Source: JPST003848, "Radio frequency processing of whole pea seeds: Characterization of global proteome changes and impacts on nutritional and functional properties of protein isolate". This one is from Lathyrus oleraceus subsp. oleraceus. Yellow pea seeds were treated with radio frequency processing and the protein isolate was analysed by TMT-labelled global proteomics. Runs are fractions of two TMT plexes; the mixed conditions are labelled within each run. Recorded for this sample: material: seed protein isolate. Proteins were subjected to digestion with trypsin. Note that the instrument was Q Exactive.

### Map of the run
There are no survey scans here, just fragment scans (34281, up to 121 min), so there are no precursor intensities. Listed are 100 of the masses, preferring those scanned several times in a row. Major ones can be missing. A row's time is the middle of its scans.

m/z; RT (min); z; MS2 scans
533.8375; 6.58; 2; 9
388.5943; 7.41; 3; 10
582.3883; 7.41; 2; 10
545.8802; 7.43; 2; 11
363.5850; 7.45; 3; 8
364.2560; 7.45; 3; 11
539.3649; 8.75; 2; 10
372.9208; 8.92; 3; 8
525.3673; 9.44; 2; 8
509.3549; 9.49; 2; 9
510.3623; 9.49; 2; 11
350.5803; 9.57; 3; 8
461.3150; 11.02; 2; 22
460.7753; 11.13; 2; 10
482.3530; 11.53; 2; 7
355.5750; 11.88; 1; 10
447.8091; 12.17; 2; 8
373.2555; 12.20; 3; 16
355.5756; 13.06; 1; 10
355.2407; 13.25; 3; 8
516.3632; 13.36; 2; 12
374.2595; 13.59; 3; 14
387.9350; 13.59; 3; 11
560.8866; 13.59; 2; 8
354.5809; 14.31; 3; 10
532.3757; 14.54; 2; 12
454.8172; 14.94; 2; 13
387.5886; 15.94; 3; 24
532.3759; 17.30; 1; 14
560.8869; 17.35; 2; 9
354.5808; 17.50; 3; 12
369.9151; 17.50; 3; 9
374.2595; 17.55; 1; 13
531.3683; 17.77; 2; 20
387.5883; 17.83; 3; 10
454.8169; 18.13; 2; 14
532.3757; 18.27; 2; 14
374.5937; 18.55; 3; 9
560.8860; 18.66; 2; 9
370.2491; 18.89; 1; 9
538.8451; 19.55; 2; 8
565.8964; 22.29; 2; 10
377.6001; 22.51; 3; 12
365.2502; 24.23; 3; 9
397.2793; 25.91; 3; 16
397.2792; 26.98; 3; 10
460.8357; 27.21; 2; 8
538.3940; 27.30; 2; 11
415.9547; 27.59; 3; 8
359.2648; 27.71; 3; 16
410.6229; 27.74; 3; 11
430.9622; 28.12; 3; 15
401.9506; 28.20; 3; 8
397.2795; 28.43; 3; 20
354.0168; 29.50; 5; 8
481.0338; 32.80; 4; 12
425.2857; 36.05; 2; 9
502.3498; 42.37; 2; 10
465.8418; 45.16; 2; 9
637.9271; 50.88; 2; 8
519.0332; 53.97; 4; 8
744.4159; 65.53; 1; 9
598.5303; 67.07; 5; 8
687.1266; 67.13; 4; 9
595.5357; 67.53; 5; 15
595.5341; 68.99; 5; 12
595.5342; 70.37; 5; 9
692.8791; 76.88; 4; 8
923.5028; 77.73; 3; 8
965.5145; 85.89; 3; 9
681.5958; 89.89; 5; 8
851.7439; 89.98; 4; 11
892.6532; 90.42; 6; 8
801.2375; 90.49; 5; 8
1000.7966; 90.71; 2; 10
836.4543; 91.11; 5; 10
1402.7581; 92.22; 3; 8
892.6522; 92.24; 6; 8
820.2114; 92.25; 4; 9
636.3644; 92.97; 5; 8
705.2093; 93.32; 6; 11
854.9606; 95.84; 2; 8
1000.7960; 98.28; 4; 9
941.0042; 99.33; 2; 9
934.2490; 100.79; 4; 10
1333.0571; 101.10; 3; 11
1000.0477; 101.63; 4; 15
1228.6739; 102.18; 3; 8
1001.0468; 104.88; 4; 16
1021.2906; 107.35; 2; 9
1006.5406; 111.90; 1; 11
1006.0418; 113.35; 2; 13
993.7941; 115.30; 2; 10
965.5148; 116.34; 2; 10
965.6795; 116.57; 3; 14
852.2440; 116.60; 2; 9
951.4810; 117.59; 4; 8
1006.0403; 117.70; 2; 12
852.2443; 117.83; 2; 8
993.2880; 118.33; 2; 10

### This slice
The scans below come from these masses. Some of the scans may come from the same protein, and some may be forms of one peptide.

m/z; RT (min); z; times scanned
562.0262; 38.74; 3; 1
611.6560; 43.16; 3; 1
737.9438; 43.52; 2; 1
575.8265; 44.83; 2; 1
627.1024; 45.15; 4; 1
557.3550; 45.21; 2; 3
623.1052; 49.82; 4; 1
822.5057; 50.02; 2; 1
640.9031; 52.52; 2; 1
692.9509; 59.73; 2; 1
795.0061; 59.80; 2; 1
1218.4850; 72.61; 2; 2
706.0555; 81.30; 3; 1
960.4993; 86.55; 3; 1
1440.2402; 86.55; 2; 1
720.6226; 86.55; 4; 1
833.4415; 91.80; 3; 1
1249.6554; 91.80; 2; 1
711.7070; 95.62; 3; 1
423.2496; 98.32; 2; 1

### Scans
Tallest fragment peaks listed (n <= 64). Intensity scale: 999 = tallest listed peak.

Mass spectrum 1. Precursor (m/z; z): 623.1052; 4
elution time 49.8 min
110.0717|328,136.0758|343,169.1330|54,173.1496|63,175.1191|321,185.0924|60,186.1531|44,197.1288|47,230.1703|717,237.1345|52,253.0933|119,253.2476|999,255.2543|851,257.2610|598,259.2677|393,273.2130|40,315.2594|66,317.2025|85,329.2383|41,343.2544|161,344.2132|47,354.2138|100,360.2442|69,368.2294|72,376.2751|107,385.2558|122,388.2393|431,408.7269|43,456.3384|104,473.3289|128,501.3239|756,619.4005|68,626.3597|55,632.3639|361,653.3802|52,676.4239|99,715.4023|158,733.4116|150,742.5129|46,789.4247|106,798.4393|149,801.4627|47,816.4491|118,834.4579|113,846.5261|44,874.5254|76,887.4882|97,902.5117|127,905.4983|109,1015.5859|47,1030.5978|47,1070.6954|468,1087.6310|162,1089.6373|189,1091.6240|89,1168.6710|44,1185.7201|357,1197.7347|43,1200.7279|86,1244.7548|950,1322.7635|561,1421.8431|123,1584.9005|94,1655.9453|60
Identified fragments:
175.1191 y1 +R
385.2558 y3 +PL
742.5129 y4 +K[TMT6plex]
1070.6954 y7 +NTI
1185.7201 y8 +D
1322.7635 y9 +H
1421.8431 y10 +V
1584.9005 y11 +Y
1655.9453 y12 +A
317.2025 b1 +[TMT6plex]-S
388.2393 b2 +A
501.3239 b3 +I
632.3639 b4 +M
733.4116 b5 +T
834.4579 b6 +T
905.4983 b7 +A
368.2294 y3-NH3
653.3802 y9-NH3^2+
715.4023 b5-H2O
816.4491 b6-H2O
887.4882 b7-H2O
360.2442 a2
473.3289 a3
237.1345 internal VH
253.0933 internal HD
110.0717 H immonium
136.0758 Y immonium
230.1703 tag ion
First choice: [TMT6plex]-SAIMTTAYVHDNTIK[TMT6plex]PLR - confident

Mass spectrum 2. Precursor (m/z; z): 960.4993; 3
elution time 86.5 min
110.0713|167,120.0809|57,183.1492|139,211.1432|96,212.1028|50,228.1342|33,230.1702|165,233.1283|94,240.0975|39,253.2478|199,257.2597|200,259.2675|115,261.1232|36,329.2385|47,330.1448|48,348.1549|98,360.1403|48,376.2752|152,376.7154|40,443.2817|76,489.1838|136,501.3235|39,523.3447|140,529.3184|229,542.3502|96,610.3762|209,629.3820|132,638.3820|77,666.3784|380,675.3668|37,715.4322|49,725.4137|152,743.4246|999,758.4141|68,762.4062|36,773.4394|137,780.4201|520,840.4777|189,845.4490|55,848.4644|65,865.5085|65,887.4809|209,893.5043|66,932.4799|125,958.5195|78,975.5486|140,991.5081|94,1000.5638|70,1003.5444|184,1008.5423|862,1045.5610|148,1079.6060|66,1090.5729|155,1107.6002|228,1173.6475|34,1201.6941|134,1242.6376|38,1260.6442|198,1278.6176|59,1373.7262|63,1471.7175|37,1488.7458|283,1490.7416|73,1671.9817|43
Identified fragments:
376.2752 y1 +K[+229.1629]
523.3447 y2 +F
610.3762 y3 +S
773.4394 y4 +Y
887.4809 y5 +N
1000.5638 y6 +I
1278.6176 y8 +C[+45.9877]E
1488.7458 y10 +PI
329.2385 b1 +[+229.1629]-V
443.2817 b2 +N
542.3502 b3 +V
629.3820 b4 +S
743.4246 b5 +N
840.4777 b6 +P
1003.5444 b7 +Y
1090.5729 b8 +S
1471.7175 y10-NH3
725.4137 b5-H2O
1260.6442 b10-H2O
1373.7262 b11-H2O
715.4322 a5
975.5486 a7
183.1492 internal IP-CO
211.1432 internal IP
212.1028 internal NP
228.1342 internal IN
233.1283 internal PY-CO
261.1232 internal PY
330.1448 internal PYS-H2O
348.1549 internal PYS
360.1403 internal PIC[+45.9877]
489.1838 internal PIC[+45.9877]E
120.0809 F immonium
230.1702 tag ion
First choice: [+229.1629]-VNVSNPYSTSIPIC[+45.9877]EINYSFK[+229.1629] - probable

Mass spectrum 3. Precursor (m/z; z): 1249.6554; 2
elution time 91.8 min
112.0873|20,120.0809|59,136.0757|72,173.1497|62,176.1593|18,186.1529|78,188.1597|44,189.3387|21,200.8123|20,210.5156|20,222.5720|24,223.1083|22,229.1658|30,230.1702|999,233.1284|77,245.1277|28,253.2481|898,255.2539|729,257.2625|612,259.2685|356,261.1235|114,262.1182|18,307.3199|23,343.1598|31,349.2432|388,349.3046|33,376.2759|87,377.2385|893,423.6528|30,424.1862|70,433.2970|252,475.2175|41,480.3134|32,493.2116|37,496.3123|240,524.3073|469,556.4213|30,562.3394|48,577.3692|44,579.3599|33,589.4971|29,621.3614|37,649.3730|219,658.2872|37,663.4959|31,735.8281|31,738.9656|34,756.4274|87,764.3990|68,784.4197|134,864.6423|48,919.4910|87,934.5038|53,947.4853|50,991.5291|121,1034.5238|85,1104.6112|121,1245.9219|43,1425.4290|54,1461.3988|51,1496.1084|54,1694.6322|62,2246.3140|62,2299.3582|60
Identified fragments:
376.2759 y1 +K[TMT6plex]
433.2970 y2 +G
562.3394 y3 +E
649.3730 y4 +S
764.3990 y5 +D
934.5038 y7 +GL
991.5291 y8 +G
1104.6112 y9 +L
377.2385 b1 +[TMT6plex]-F
524.3073 b2 +F
621.3614 b3 +P
784.4197 b4 +Y
947.4853 b5 +Y
1034.5238 b6 +S
349.2432 a1
496.3123 a2
756.4274 a4
919.4910 a5
343.1598 internal GGLD
424.1862 internal PYY
658.2872 internal PYYSF
120.0809 F immonium
136.0757 Y immonium
230.1702 tag ion
First choice: [TMT6plex]-FFPYYSFNVLGGLDSEGK[TMT6plex] - confident

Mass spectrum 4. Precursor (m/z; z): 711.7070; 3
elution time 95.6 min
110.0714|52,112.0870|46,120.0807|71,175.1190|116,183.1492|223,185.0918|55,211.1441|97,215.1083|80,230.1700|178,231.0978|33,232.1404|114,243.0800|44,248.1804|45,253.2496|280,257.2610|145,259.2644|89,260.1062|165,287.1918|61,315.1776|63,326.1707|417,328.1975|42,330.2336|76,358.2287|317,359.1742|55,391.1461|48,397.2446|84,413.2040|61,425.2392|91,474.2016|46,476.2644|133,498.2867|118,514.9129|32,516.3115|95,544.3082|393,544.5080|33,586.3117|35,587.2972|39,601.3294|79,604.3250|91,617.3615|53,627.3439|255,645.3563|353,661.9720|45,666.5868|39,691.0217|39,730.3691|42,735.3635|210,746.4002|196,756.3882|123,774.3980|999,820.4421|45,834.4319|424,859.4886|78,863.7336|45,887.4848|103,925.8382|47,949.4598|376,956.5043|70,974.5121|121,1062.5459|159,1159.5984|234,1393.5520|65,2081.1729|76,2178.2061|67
Identified fragments:
175.1190 y1 +R
232.1404 y2 +G
476.2644 y4 +ML
604.3250 y5 +Q
735.3635 y6 +M
834.4319 y7 +V
949.4598 y8 +D
1062.5459 y9 +L
1159.5984 y10 +P
287.1918 b1 +[TMT6plex]-G
358.2287 b2 +A
544.3082 b3 +W
645.3563 b4 +T
774.3980 b5 +E
887.4848 b6 +L
974.5121 b7 +S
328.1975 y3-NH3
587.2972 y5-NH3
627.3439 b4-H2O
756.3882 b5-H2O
956.5043 b7-H2O
330.2336 a2
516.3115 a3
617.3615 a4
746.4002 a5
859.4886 a6
183.1492 internal PL-CO
185.0918 internal SP
211.1441 internal PL
231.0978 internal TE
260.1062 internal MQ
326.1707 internal PLD
359.1742 internal AWT
391.1461 internal MQM
413.2040 internal SPLD
425.2392 internal PLDV
474.2016 internal DVMQ
112.0870 R-NH3 immonium
230.1700 tag ion
First choice: [TMT6plex]-GAWTELSPLDVMQMLGR - confident

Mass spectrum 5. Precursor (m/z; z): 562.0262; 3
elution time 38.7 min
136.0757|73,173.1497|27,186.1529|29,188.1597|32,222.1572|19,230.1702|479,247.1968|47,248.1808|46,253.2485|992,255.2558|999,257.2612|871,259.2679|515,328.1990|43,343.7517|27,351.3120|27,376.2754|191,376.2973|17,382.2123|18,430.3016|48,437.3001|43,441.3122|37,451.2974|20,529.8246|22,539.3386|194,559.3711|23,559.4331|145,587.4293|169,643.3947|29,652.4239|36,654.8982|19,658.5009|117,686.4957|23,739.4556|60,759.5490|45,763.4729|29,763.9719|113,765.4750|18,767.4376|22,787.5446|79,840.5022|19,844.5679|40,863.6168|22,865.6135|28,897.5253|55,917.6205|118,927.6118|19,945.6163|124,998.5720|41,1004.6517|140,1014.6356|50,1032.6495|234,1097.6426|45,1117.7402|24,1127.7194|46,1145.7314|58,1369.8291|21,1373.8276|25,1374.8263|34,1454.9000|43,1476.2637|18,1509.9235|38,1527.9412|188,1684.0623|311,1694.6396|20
Identified fragments:
376.2754 y1 +K[TMT6plex]
539.3386 y2 +Y
652.4239 y3 +L
739.4556 y4 +S
840.5022 y5 +T
897.5253 y6 +G
998.5720 y7 +T
1097.6426 y8 +V
587.4293 b1 +[TMT6plex]-K[TMT6plex]
686.4957 b2 +V
343.7517 b2^2+
787.5446 b3 +T
844.5679 b4 +G
945.6163 b5 +T
1032.6495 b6 +S
1145.7314 b7 +L
654.8982 b8^2+ +Y
927.6118 b5-H2O
1014.6356 b6-H2O
1127.7194 b7-H2O
559.4331 a1
658.5009 a2
759.5490 a3
917.6205 a5
1004.6517 a6
1117.7402 a7
1684.0623 prec
136.0757 Y immonium
230.1702 tag ion
First choice: [TMT6plex]-K[TMT6plex]VTGTSLYK[TMT6plex] - confident

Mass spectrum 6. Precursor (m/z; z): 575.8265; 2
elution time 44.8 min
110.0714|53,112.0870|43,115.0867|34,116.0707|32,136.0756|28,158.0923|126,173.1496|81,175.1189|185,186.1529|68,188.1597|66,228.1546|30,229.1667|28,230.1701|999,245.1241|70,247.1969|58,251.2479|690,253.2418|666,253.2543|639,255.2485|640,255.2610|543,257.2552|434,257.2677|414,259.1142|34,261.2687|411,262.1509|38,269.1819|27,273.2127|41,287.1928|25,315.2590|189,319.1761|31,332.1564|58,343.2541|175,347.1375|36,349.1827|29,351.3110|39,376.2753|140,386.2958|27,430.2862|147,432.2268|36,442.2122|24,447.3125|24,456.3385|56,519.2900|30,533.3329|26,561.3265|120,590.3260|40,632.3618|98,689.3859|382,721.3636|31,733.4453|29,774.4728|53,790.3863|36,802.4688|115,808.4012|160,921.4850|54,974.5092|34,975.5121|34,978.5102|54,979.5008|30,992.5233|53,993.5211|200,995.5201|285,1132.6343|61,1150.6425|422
Identified fragments:
175.1189 y1 +R
262.1509 y2 +S
349.1827 y3 +S
519.2900 y5 +GL
590.3260 y6 +A
721.3636 y7 +M
808.4012 y8 +S
343.2541 b1 +[TMT6plex]-I
430.2862 b2 +S
561.3265 b3 +M
632.3618 b4 +A
689.3859 b5 +G
802.4688 b6 +L
158.0923 y1-NH3
245.1241 y2-NH3
332.1564 y3-NH3
790.3863 y8-H2O
315.2590 a1
533.3329 a3
774.4728 a6
1150.6425 prec
347.1375 internal SMAG
112.0870 R-NH3 immonium
230.1701 tag ion
First choice: [TMT6plex]-ISMAGLSSR - confident

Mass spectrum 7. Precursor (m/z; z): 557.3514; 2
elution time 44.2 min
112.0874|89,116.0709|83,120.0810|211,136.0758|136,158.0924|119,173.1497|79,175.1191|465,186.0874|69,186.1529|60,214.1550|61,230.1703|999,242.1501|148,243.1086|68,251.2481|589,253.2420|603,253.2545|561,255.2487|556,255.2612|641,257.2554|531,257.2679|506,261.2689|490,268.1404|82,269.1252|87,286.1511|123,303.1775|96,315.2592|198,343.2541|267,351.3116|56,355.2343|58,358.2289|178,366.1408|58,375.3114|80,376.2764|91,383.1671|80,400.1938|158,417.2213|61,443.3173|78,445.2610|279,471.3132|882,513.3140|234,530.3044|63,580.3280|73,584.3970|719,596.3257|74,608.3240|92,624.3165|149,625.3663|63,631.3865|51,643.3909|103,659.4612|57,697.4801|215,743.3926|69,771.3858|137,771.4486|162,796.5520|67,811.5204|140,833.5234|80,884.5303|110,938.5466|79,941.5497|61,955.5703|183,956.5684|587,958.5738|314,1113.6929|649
Identified fragments:
175.1191 y1 +R
303.1775 y2 +Q
417.2213 y3 +N
530.3044 y4 +I
643.3909 y5 +L
771.4486 y6 +Q
343.2541 b1 +[TMT6plex]-L
471.3132 b2 +Q
584.3970 b3 +L
697.4801 b4 +I
811.5204 b5 +N
158.0924 y1-NH3
286.1511 y2-NH3
400.1938 y3-NH3
315.2592 a1
443.3173 a2
1113.6929 prec
355.2343 internal QLI
112.0874 R-NH3 immonium
230.1703 tag ion
First choice: [TMT6plex]-LQLINQR - confident

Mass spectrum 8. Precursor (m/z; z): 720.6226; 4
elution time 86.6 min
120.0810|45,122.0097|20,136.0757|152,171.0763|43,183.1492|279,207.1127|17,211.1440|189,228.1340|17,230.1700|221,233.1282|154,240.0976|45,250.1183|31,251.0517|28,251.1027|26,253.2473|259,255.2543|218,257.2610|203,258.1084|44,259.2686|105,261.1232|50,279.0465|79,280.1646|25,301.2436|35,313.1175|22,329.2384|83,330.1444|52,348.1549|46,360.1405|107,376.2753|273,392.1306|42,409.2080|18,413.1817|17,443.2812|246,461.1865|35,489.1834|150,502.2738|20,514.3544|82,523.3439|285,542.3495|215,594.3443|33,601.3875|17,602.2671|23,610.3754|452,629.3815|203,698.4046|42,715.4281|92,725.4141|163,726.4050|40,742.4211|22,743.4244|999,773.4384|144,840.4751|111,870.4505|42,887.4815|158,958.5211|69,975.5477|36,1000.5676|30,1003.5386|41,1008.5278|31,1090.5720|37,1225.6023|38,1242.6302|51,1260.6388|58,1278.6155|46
Same neutral mass as scan 2, in a different charge state and at about the same time. Shared peaks include that scan's b8, y1, y2, y3, y4, y5, y6 and y8.
Identified fragments:
376.2753 y1 +K[+229.1629]
523.3439 y2 +F
610.3754 y3 +S
773.4384 y4 +Y
887.4815 y5 +N
1000.5676 y6 +I
1278.6155 y8 +C[+45.9877]E
329.2384 b1 +[+229.1629]-V
443.2812 b2 +N
542.3495 b3 +V
629.3815 b4 +S
743.4244 b5 +N
840.4751 b6 +P
1003.5386 b7 +Y
1090.5720 b8 +S
870.4505 y5-NH3
725.4141 b5-H2O
726.4050 b5-NH3
1260.6388 b10-H2O
301.2436 a1
514.3544 a3
601.3875 a4
715.4281 a5
975.5477 a7
183.1492 internal IP-CO
211.1440 internal IP
228.1340 internal IN
233.1282 internal PY-CO
251.0517 internal C[+45.9877]E-CO
251.1027 internal YS
261.1232 internal PY
279.0465 internal C[+45.9877]E
330.1444 internal PYS-H2O
348.1549 internal PYS
360.1405 internal PIC[+45.9877]
392.1306 internal IC[+45.9877]E
489.1834 internal PIC[+45.9877]E
602.2671 internal PIC[+45.9877]EI
120.0810 F immonium
136.0757 Y immonium
230.1700 tag ion
First choice: [+229.1629]-VNVSNPYSTSIPIC[+45.9877]EINYSFK[+229.1629] - probable

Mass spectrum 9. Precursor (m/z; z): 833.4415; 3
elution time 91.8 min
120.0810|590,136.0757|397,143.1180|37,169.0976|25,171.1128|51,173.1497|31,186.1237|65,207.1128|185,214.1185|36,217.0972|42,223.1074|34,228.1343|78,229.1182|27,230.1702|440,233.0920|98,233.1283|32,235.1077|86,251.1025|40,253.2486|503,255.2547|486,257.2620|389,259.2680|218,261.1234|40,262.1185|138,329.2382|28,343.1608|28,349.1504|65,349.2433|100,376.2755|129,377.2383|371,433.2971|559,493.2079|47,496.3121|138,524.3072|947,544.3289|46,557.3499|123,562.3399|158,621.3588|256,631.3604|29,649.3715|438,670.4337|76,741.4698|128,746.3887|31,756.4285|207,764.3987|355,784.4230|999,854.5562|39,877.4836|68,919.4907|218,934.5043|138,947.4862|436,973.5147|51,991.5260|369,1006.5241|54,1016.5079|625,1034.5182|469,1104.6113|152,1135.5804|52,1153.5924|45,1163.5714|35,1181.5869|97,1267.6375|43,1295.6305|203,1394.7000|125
The same neutral mass as scan 3, in a different charge state and at about the same time. Recurring here: scan 3's y1, y2, y3, y4, y5, y7, y8 and y9.
Identified fragments:
376.2755 y1 +K[TMT6plex]
433.2971 y2 +G
562.3399 y3 +E
649.3715 y4 +S
764.3987 y5 +D
877.4836 y6 +L
934.5043 y7 +G
991.5260 y8 +G
1104.6113 y9 +L
377.2383 b1 +[TMT6plex]-F
524.3072 b2 +F
621.3588 b3 +P
784.4230 b4 +Y
947.4862 b5 +Y
1034.5182 b6 +S
1181.5869 b7 +F
1295.6305 b8 +N
1394.7000 b9 +V
544.3289 y3-H2O
631.3604 y4-H2O
746.3887 y5-H2O
973.5147 y8-H2O
1016.5079 b6-H2O
1163.5714 b7-H2O
349.2433 a1
496.3121 a2
756.4285 a4
919.4907 a5
1006.5241 a6
1153.5924 a7
1267.6375 a8
143.1180 internal LG-CO
171.1128 internal LG
186.1237 internal NV-CO
207.1128 internal SF-CO
214.1185 internal NV
217.0972 internal SF-H2O
223.1074 internal YS-CO
228.1343 internal LGG
229.1182 internal LD
233.0920 internal YS-H2O
233.1283 internal PY-CO
235.1077 internal SF
251.1025 internal YS
261.1234 internal PY
262.1185 internal FN
343.1608 internal GGLD
349.1504 internal SFN
120.0810 F immonium
136.0757 Y immonium
230.1702 tag ion
First choice: [TMT6plex]-FFPYYSFNVLGGLDSEGK[TMT6plex] - confident

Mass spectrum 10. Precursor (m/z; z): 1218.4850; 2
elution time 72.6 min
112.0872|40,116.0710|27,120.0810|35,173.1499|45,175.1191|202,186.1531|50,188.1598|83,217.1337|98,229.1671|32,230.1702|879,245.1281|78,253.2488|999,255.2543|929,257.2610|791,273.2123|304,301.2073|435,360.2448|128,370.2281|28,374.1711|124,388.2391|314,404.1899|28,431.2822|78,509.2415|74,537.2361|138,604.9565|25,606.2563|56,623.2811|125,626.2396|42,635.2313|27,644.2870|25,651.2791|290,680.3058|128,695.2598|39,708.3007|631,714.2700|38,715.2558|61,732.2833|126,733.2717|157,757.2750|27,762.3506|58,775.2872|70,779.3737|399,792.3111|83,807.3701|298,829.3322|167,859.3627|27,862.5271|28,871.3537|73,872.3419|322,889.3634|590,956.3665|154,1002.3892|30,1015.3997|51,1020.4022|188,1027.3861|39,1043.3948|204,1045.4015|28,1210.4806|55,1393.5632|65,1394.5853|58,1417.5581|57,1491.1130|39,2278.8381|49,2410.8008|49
Identified fragments: no ion series assigned
First choice: no peptide assigned

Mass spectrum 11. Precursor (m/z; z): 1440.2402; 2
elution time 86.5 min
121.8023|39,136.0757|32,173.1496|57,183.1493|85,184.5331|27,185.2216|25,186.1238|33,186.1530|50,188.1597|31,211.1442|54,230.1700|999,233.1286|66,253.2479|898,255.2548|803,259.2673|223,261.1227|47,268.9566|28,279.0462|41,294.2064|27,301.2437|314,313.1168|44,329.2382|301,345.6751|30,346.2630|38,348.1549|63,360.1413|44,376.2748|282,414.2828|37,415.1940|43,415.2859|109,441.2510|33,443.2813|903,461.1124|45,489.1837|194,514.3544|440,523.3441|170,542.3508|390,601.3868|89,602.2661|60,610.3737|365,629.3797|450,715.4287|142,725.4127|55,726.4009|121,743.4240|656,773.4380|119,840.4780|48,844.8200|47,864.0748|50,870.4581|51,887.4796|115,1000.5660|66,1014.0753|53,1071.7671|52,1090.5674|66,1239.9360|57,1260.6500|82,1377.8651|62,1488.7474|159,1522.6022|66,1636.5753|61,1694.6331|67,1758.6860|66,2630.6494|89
The same neutral mass as scan 8, in a different charge state and at about the same time. Recurring here: scan 8's b6, b8, y1, y2, y3, y4, y5 and y6.
Identified fragments:
376.2748 y1 +K[+229.1629]
523.3441 y2 +F
610.3737 y3 +S
773.4380 y4 +Y
887.4796 y5 +N
1000.5660 y6 +I
1488.7474 y10
329.2382 b1 +[+229.1629]-V
443.2813 b2 +N
542.3508 b3 +V
629.3797 b4 +S
743.4240 b5 +N
840.4780 b6 +P
1090.5674 b8 +YS
870.4581 y5-NH3
725.4127 b5-H2O
726.4009 b5-NH3
1260.6500 b10-H2O
301.2437 a1
415.2859 a2
514.3544 a3
601.3868 a4
715.4287 a5
183.1493 internal IP-CO
211.1442 internal IP
233.1286 internal PY-CO
261.1227 internal PY
279.0462 internal C[+45.9877]E
348.1549 internal PYS
360.1413 internal PIC[+45.9877]
415.1940 internal NVSN
489.1837 internal PIC[+45.9877]E
602.2661 internal PIC[+45.9877]EI
136.0757 Y immonium
230.1700 tag ion
First choice: [+229.1629]-VNVSNPYSTSIPIC[+45.9877]EINYSFK[+229.1629] - probable

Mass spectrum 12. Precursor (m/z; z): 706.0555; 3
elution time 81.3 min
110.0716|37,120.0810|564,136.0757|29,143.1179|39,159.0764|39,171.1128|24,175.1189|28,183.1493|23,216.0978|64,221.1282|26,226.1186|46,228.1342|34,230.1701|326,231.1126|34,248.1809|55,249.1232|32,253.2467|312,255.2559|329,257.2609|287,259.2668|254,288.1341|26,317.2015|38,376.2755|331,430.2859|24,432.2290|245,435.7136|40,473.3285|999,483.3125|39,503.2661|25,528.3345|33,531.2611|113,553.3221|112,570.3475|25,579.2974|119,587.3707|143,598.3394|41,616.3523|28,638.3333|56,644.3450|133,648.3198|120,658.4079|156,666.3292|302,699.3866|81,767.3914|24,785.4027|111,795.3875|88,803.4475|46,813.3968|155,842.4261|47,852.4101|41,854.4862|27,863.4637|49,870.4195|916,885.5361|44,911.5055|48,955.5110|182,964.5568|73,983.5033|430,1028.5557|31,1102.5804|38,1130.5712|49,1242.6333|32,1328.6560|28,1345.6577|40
Identified fragments:
376.2755 y1 +K[TMT6plex]
473.3285 y2 +P
587.3707 y3 +N
658.4079 y4 +A
885.5361 y7 +GGL
317.2015 b1 +[TMT6plex]-S
432.2290 b2 +D
579.2974 b3 +F
666.3292 b4 +S
813.3968 b5 +F
870.4195 b6 +G
983.5033 b7 +L
1130.5712 b8 +F
1345.6577 b11 +TGG
570.3475 y3-NH3
648.3198 b4-H2O
795.3875 b5-H2O
852.4101 b6-H2O
638.3333 a4
785.4027 a5
842.4261 a6
955.5110 a7
1102.5804 a8
143.1179 internal GL-CO
159.0764 internal TG
171.1128 internal GL
216.0978 internal TGG
221.1282 internal FT-CO
228.1342 internal GGL
231.1126 internal FT-H2O
249.1232 internal FT
120.0810 F immonium
230.1701 tag ion
First choice: [TMT6plex]-SDFSFGLFTGGLANPK[TMT6plex] - confident

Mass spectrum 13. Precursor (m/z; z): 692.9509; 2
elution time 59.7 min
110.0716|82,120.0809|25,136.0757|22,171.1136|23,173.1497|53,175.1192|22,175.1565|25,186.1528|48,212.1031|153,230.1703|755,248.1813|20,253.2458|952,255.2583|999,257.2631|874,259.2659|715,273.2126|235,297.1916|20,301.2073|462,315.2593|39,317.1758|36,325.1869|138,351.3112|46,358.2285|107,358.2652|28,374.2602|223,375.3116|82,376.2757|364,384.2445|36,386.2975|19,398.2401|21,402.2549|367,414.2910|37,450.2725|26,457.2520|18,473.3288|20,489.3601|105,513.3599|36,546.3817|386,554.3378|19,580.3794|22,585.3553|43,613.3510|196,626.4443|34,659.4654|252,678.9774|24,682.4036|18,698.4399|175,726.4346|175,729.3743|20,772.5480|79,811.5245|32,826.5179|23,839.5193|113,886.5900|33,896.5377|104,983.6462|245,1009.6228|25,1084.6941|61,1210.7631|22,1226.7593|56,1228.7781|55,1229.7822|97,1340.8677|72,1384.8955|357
Identified fragments:
376.2757 y1 +K[TMT6plex]
489.3601 y2 +L
546.3817 y3 +G
659.4654 y4 +L
772.5480 y5 +L
886.5900 y6 +N
983.6462 y7 +P
1084.6941 y8 +T
301.2073 b1 +[TMT6plex]-A
402.2549 b2 +T
613.3510 b4 +PN
726.4346 b5 +L
839.5193 b6 +L
896.5377 b7 +G
1009.6228 b8 +L
358.2652 y1-H2O
384.2445 b2-H2O
273.2126 a1
374.2602 a2
585.3553 a4
698.4399 a5
811.5245 a6
1384.8955 prec
325.1869 internal PNL
398.2401 internal NLLG
230.1703 tag ion
First choice: [TMT6plex]-ATPNLLGLK[TMT6plex] - confident

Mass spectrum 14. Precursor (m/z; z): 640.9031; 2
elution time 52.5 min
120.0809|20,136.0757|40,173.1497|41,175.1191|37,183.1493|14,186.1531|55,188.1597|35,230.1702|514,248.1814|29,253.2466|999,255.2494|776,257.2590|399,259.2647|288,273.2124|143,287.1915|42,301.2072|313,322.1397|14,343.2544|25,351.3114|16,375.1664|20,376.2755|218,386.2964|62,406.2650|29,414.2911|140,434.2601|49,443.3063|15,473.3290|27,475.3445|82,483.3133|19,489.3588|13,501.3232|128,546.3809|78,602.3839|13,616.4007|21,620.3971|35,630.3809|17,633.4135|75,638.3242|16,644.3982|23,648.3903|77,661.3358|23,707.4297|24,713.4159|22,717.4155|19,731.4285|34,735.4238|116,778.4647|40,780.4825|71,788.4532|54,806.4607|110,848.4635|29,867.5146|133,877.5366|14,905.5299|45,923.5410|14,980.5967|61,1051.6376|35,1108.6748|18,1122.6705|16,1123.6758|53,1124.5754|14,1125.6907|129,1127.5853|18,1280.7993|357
Identified fragments:
376.2755 y1 +K[TMT6plex]
475.3445 y2 +V
546.3809 y3 +A
633.4135 y4 +S
780.4825 y5 +F
867.5146 y6 +S
434.2601 y6^2+
980.5967 y7 +I
301.2072 b1 +[TMT6plex]-A
414.2911 b2 +I
501.3232 b3 +S
648.3903 b4 +F
735.4238 b5 +S
806.4607 b6 +A
905.5299 b7 +V
483.3133 b3-H2O
630.3809 b4-H2O
717.4155 b5-H2O
788.4532 b6-H2O
273.2124 a1
386.2964 a2
473.3290 a3
620.3971 a4
707.4297 a5
778.4647 a6
877.5366 a7
1280.7993 prec
322.1397 internal SFS
120.0809 F immonium
230.1702 tag ion
First choice: [TMT6plex]-AISFSAVK[TMT6plex] - confident

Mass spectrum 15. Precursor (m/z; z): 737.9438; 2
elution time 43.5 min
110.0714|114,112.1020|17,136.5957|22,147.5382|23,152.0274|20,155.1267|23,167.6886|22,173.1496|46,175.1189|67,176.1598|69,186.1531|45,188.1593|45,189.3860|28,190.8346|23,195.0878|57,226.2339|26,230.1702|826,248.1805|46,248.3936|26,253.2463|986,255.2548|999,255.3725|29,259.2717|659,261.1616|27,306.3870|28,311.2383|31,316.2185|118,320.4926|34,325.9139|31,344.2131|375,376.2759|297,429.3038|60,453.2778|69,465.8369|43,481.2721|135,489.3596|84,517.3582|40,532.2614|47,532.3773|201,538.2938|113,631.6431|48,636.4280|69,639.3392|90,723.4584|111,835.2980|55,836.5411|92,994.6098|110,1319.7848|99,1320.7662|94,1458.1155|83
Identified fragments:
376.2759 y1 +K[TMT6plex]
489.3596 y2 +L
636.4280 y3 +F
723.4584 y4 +S
836.5411 y5 +L
994.6098 y7 +GT
344.2131 b1 +[TMT6plex]-N
481.2721 b2 +H
538.2938 b3 +G
639.3392 b4 +T
316.2185 a1
453.2778 a2
110.0714 H immonium
230.1702 tag ion
First choice: [TMT6plex]-NHGTLSFLK[TMT6plex] - confident

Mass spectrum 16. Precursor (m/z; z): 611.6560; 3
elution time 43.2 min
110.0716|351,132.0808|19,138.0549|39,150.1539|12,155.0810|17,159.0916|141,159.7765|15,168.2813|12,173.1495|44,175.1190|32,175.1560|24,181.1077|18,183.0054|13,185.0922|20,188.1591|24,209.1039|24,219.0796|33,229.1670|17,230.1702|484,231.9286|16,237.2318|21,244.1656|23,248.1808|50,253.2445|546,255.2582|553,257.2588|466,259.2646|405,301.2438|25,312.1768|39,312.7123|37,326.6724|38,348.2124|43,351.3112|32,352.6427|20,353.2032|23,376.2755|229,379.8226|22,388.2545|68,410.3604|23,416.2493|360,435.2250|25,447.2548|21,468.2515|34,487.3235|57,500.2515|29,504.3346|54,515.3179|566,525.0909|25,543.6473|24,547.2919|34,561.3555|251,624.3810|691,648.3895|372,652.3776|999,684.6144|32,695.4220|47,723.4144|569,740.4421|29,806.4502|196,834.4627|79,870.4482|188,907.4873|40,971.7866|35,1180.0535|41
Identified fragments:
376.2755 y1 +K[TMT6plex]
504.3346 y2 +Q
561.3555 y3 +G
648.3895 y4 +S
834.4627 y5 +W
416.2493 b1 +[TMT6plex]-W
515.3179 b2 +V
652.3776 b3 +H
723.4144 b4 +A
870.4482 b5 +M[Oxidation]
500.2515 b6^2+ +E
353.2032 b4-H2O^2+
806.4502 b5-CH4SO
388.2545 a1
487.3235 a2
624.3810 a3
695.4220 a4
181.1077 internal HA-CO
209.1039 internal HA
219.0796 internal AM[Oxidation]
110.0716 H immonium
159.0916 W immonium
230.1702 tag ion
First choice: [TMT6plex]-WVHAM[Oxidation]EWSGQK[TMT6plex] - confident

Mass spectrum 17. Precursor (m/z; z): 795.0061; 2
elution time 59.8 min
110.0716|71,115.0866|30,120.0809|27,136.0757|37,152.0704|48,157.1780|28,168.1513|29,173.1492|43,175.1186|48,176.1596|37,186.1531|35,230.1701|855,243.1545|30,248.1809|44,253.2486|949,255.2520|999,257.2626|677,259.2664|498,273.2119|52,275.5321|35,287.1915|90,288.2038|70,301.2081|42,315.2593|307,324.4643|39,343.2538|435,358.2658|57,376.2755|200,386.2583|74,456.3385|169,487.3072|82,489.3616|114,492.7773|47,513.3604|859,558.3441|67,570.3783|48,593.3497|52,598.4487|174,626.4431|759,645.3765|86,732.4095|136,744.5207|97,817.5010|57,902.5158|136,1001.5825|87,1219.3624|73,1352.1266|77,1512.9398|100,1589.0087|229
Identified fragments:
376.2755 y1 +K[TMT6plex]
489.3616 y2 +L
744.5207 y5 +GVV
287.1915 b1 +[TMT6plex]-G
386.2583 b2 +V
487.3072 b3 +T
558.3441 b4 +A
645.3765 b5 +S
732.4095 b6 +S
902.5158 b8 +IG
1001.5825 b9 +V
358.2658 a2
1589.0087 prec
230.1701 tag ion
First choice: [TMT6plex]-GVTASSIGVVLK[TMT6plex] - probable

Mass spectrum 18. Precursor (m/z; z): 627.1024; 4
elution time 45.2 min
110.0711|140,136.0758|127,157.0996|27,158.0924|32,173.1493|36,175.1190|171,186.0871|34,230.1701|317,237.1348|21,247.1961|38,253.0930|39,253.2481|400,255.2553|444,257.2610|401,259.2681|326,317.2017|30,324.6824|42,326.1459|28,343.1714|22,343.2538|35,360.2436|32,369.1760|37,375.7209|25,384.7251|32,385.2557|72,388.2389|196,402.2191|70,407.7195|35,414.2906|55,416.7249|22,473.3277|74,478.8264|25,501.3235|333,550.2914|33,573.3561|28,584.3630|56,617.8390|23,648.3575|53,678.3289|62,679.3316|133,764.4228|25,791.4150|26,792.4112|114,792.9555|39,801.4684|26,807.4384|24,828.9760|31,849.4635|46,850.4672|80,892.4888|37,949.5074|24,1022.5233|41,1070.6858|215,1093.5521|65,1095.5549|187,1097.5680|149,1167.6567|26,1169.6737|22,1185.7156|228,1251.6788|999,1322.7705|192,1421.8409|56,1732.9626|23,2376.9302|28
Against scan 1, this peptide measures about 15.99 Da heavier. The peaks in common include that scan's b2, b3, y1, y3, y7, y8, y9 and y10. Shifted by that mass: scan 1's b4 to 648.3575.
Identified fragments:
175.1190 y1 +R
385.2557 y3 +PL
478.8264 y6^2+ +TIK[TMT6plex]
1070.6858 y7 +N
1185.7156 y8 +D
1322.7705 y9 +H
1421.8409 y10 +V
792.9555 y11^2+ +Y
317.2017 b1 +[TMT6plex]-S
388.2389 b2 +A
501.3235 b3 +I
648.3575 b4 +M[Oxidation]
158.0924 y1-NH3
584.3630 b4-CH4SO
360.2436 a2
473.3277 a3
110.0711 H immonium
136.0758 Y immonium
230.1701 tag ion
First choice: [TMT6plex]-SAIM[Oxidation]TTAYVHDNTIK[TMT6plex]PLR - confident

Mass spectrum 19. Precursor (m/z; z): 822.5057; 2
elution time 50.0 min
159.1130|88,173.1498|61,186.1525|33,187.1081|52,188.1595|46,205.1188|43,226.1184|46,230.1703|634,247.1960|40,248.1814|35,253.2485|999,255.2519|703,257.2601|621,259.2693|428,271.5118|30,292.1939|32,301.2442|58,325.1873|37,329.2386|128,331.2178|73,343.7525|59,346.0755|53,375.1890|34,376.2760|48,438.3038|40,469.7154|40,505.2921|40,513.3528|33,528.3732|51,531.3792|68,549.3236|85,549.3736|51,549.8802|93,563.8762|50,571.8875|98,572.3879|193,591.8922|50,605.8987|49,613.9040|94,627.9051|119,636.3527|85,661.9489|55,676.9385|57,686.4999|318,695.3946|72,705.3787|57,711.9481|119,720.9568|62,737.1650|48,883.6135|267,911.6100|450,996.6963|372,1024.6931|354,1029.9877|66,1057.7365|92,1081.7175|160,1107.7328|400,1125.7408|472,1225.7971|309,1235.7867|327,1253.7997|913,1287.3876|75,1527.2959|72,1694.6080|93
Identified fragments:
205.1188 y2 +VS
329.2386 b1 +[TMT6plex]-V
686.4999 b2 +K[TMT6plex]
911.6100 b4 +PQ
1024.6931 b5 +L
1125.7408 b6 +T
1253.7997 b7 +Q
676.9385 b8^2+ +V
187.1081 y2-H2O
1107.7328 b6-H2O
1235.7867 b7-H2O
711.9481 b9-NH3^2+
301.2442 a1
883.6135 a4
996.6963 a5
1225.7971 a7
230.1703 tag ion
First choice: [TMT6plex]-VK[TMT6plex]PQLTQVSVS - confident

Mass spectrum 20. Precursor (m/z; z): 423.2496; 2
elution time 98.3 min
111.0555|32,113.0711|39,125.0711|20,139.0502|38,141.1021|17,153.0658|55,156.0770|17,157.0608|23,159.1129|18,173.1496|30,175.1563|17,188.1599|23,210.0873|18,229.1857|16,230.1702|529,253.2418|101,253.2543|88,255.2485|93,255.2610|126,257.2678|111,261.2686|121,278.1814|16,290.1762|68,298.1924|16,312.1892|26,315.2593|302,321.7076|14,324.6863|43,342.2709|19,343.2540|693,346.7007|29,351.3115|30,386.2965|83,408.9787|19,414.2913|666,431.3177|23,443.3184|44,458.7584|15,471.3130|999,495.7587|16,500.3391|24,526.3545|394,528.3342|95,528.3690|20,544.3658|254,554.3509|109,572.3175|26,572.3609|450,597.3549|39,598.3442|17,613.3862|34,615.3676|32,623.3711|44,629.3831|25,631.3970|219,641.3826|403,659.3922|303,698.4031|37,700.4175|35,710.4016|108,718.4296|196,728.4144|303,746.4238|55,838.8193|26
Identified fragments: no ion series assigned
First choice: none found

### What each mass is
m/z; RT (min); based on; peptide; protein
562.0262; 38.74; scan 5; [TMT6plex]-K[TMT6plex]VTGTSLYK[TMT6plex]; Subtilisin-like protease SBT1.3 (A0A9D5AAG4)
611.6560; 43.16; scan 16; [TMT6plex]-WVHAM[Oxidation]EWSGQK[TMT6plex]; Carboxypeptidase (A0A9D4WDI8)
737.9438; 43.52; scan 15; [TMT6plex]-NHGTLSFLK[TMT6plex]; Carboxypeptidase (A0A9D4WDI8)
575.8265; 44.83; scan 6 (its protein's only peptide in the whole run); [TMT6plex]-ISMAGLSSR; Aspartate aminotransferase (A0A9D5ACJ8) (rests on one peptide)
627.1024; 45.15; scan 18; [TMT6plex]-SAIM[Oxidation]TTAYVHDNTIK[TMT6plex]PLR; Subtilisin-like protease SBT1.3 (A0A9D5AAG4)
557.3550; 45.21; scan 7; [TMT6plex]-LQLINQR; Purple acid phosphatase (A0A9D5AS75)
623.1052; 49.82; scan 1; [TMT6plex]-SAIMTTAYVHDNTIK[TMT6plex]PLR; Subtilisin-like protease SBT1.3 (A0A9D5AAG4)
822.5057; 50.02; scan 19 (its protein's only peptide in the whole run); [TMT6plex]-VK[TMT6plex]PQLTQVSVS; HMG-I/Y (Q43877) (rests on one peptide)
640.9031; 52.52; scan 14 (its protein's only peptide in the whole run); [TMT6plex]-AISFSAVK[TMT6plex]; GST C-terminal domain-containing protein (A0A9D4ZX85) (rests on one peptide)
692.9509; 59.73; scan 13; [TMT6plex]-ATPNLLGLK[TMT6plex]; Purple acid phosphatase (A0A9D5AS75)
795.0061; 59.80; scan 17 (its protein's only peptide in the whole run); [TMT6plex]-GVTASSIGVVLK[TMT6plex]; CTP synthase (A0A9D4WCQ7) (rests on one peptide)
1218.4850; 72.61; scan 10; not assigned; -
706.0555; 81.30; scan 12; [TMT6plex]-SDFSFGLFTGGLANPK[TMT6plex]; Purple acid phosphatase (A0A9D5AS75)
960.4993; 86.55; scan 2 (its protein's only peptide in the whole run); [+229.1629]-VNVSNPYSTSIPIC[+45.9877]EINYSFK[+229.1629]; Water stress and hypersensitive response domain-containing protein (A0A9D4XWR6) (rests on one peptide)
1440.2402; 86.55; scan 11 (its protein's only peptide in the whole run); [+229.1629]-VNVSNPYSTSIPIC[+45.9877]EINYSFK[+229.1629]; Water stress and hypersensitive response domain-containing protein (A0A9D4XWR6) (rests on one peptide)
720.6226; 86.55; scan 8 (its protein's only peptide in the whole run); [+229.1629]-VNVSNPYSTSIPIC[+45.9877]EINYSFK[+229.1629]; Water stress and hypersensitive response domain-containing protein (A0A9D4XWR6) (rests on one peptide)
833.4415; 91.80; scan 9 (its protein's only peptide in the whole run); [TMT6plex]-FFPYYSFNVLGGLDSEGK[TMT6plex]; Proteasome subunit beta (A0A9D4X3D1) (rests on one peptide)
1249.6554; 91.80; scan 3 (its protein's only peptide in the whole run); [TMT6plex]-FFPYYSFNVLGGLDSEGK[TMT6plex]; Proteasome subunit beta (A0A9D4X3D1) (rests on one peptide)
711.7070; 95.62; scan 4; [TMT6plex]-GAWTELSPLDVMQMLGR; RNA helicase (A0A9D4YFG1)
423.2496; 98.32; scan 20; not assigned; -

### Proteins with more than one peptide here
- Scans 1, 5 and 18: 2 peptides of Subtilisin-like protease SBT1.3 (KIW84_065493, A0A9D5AAG4). These scans cover residues 372-380 and 592-609 of its 784 residues.
- Scans 7, 12 and 13: 3 peptides of Purple acid phosphatase (KIW84_043786, A0A9D5AS75). These scans cover residues 52-60 and 134-156 of its 615 residues.
- Scans 15 and 16: 2 peptides of Carboxypeptidase (KIW84_064906, A0A9D4WDI8). These scans cover residues 420-430 and 452-460 of its 502 residues.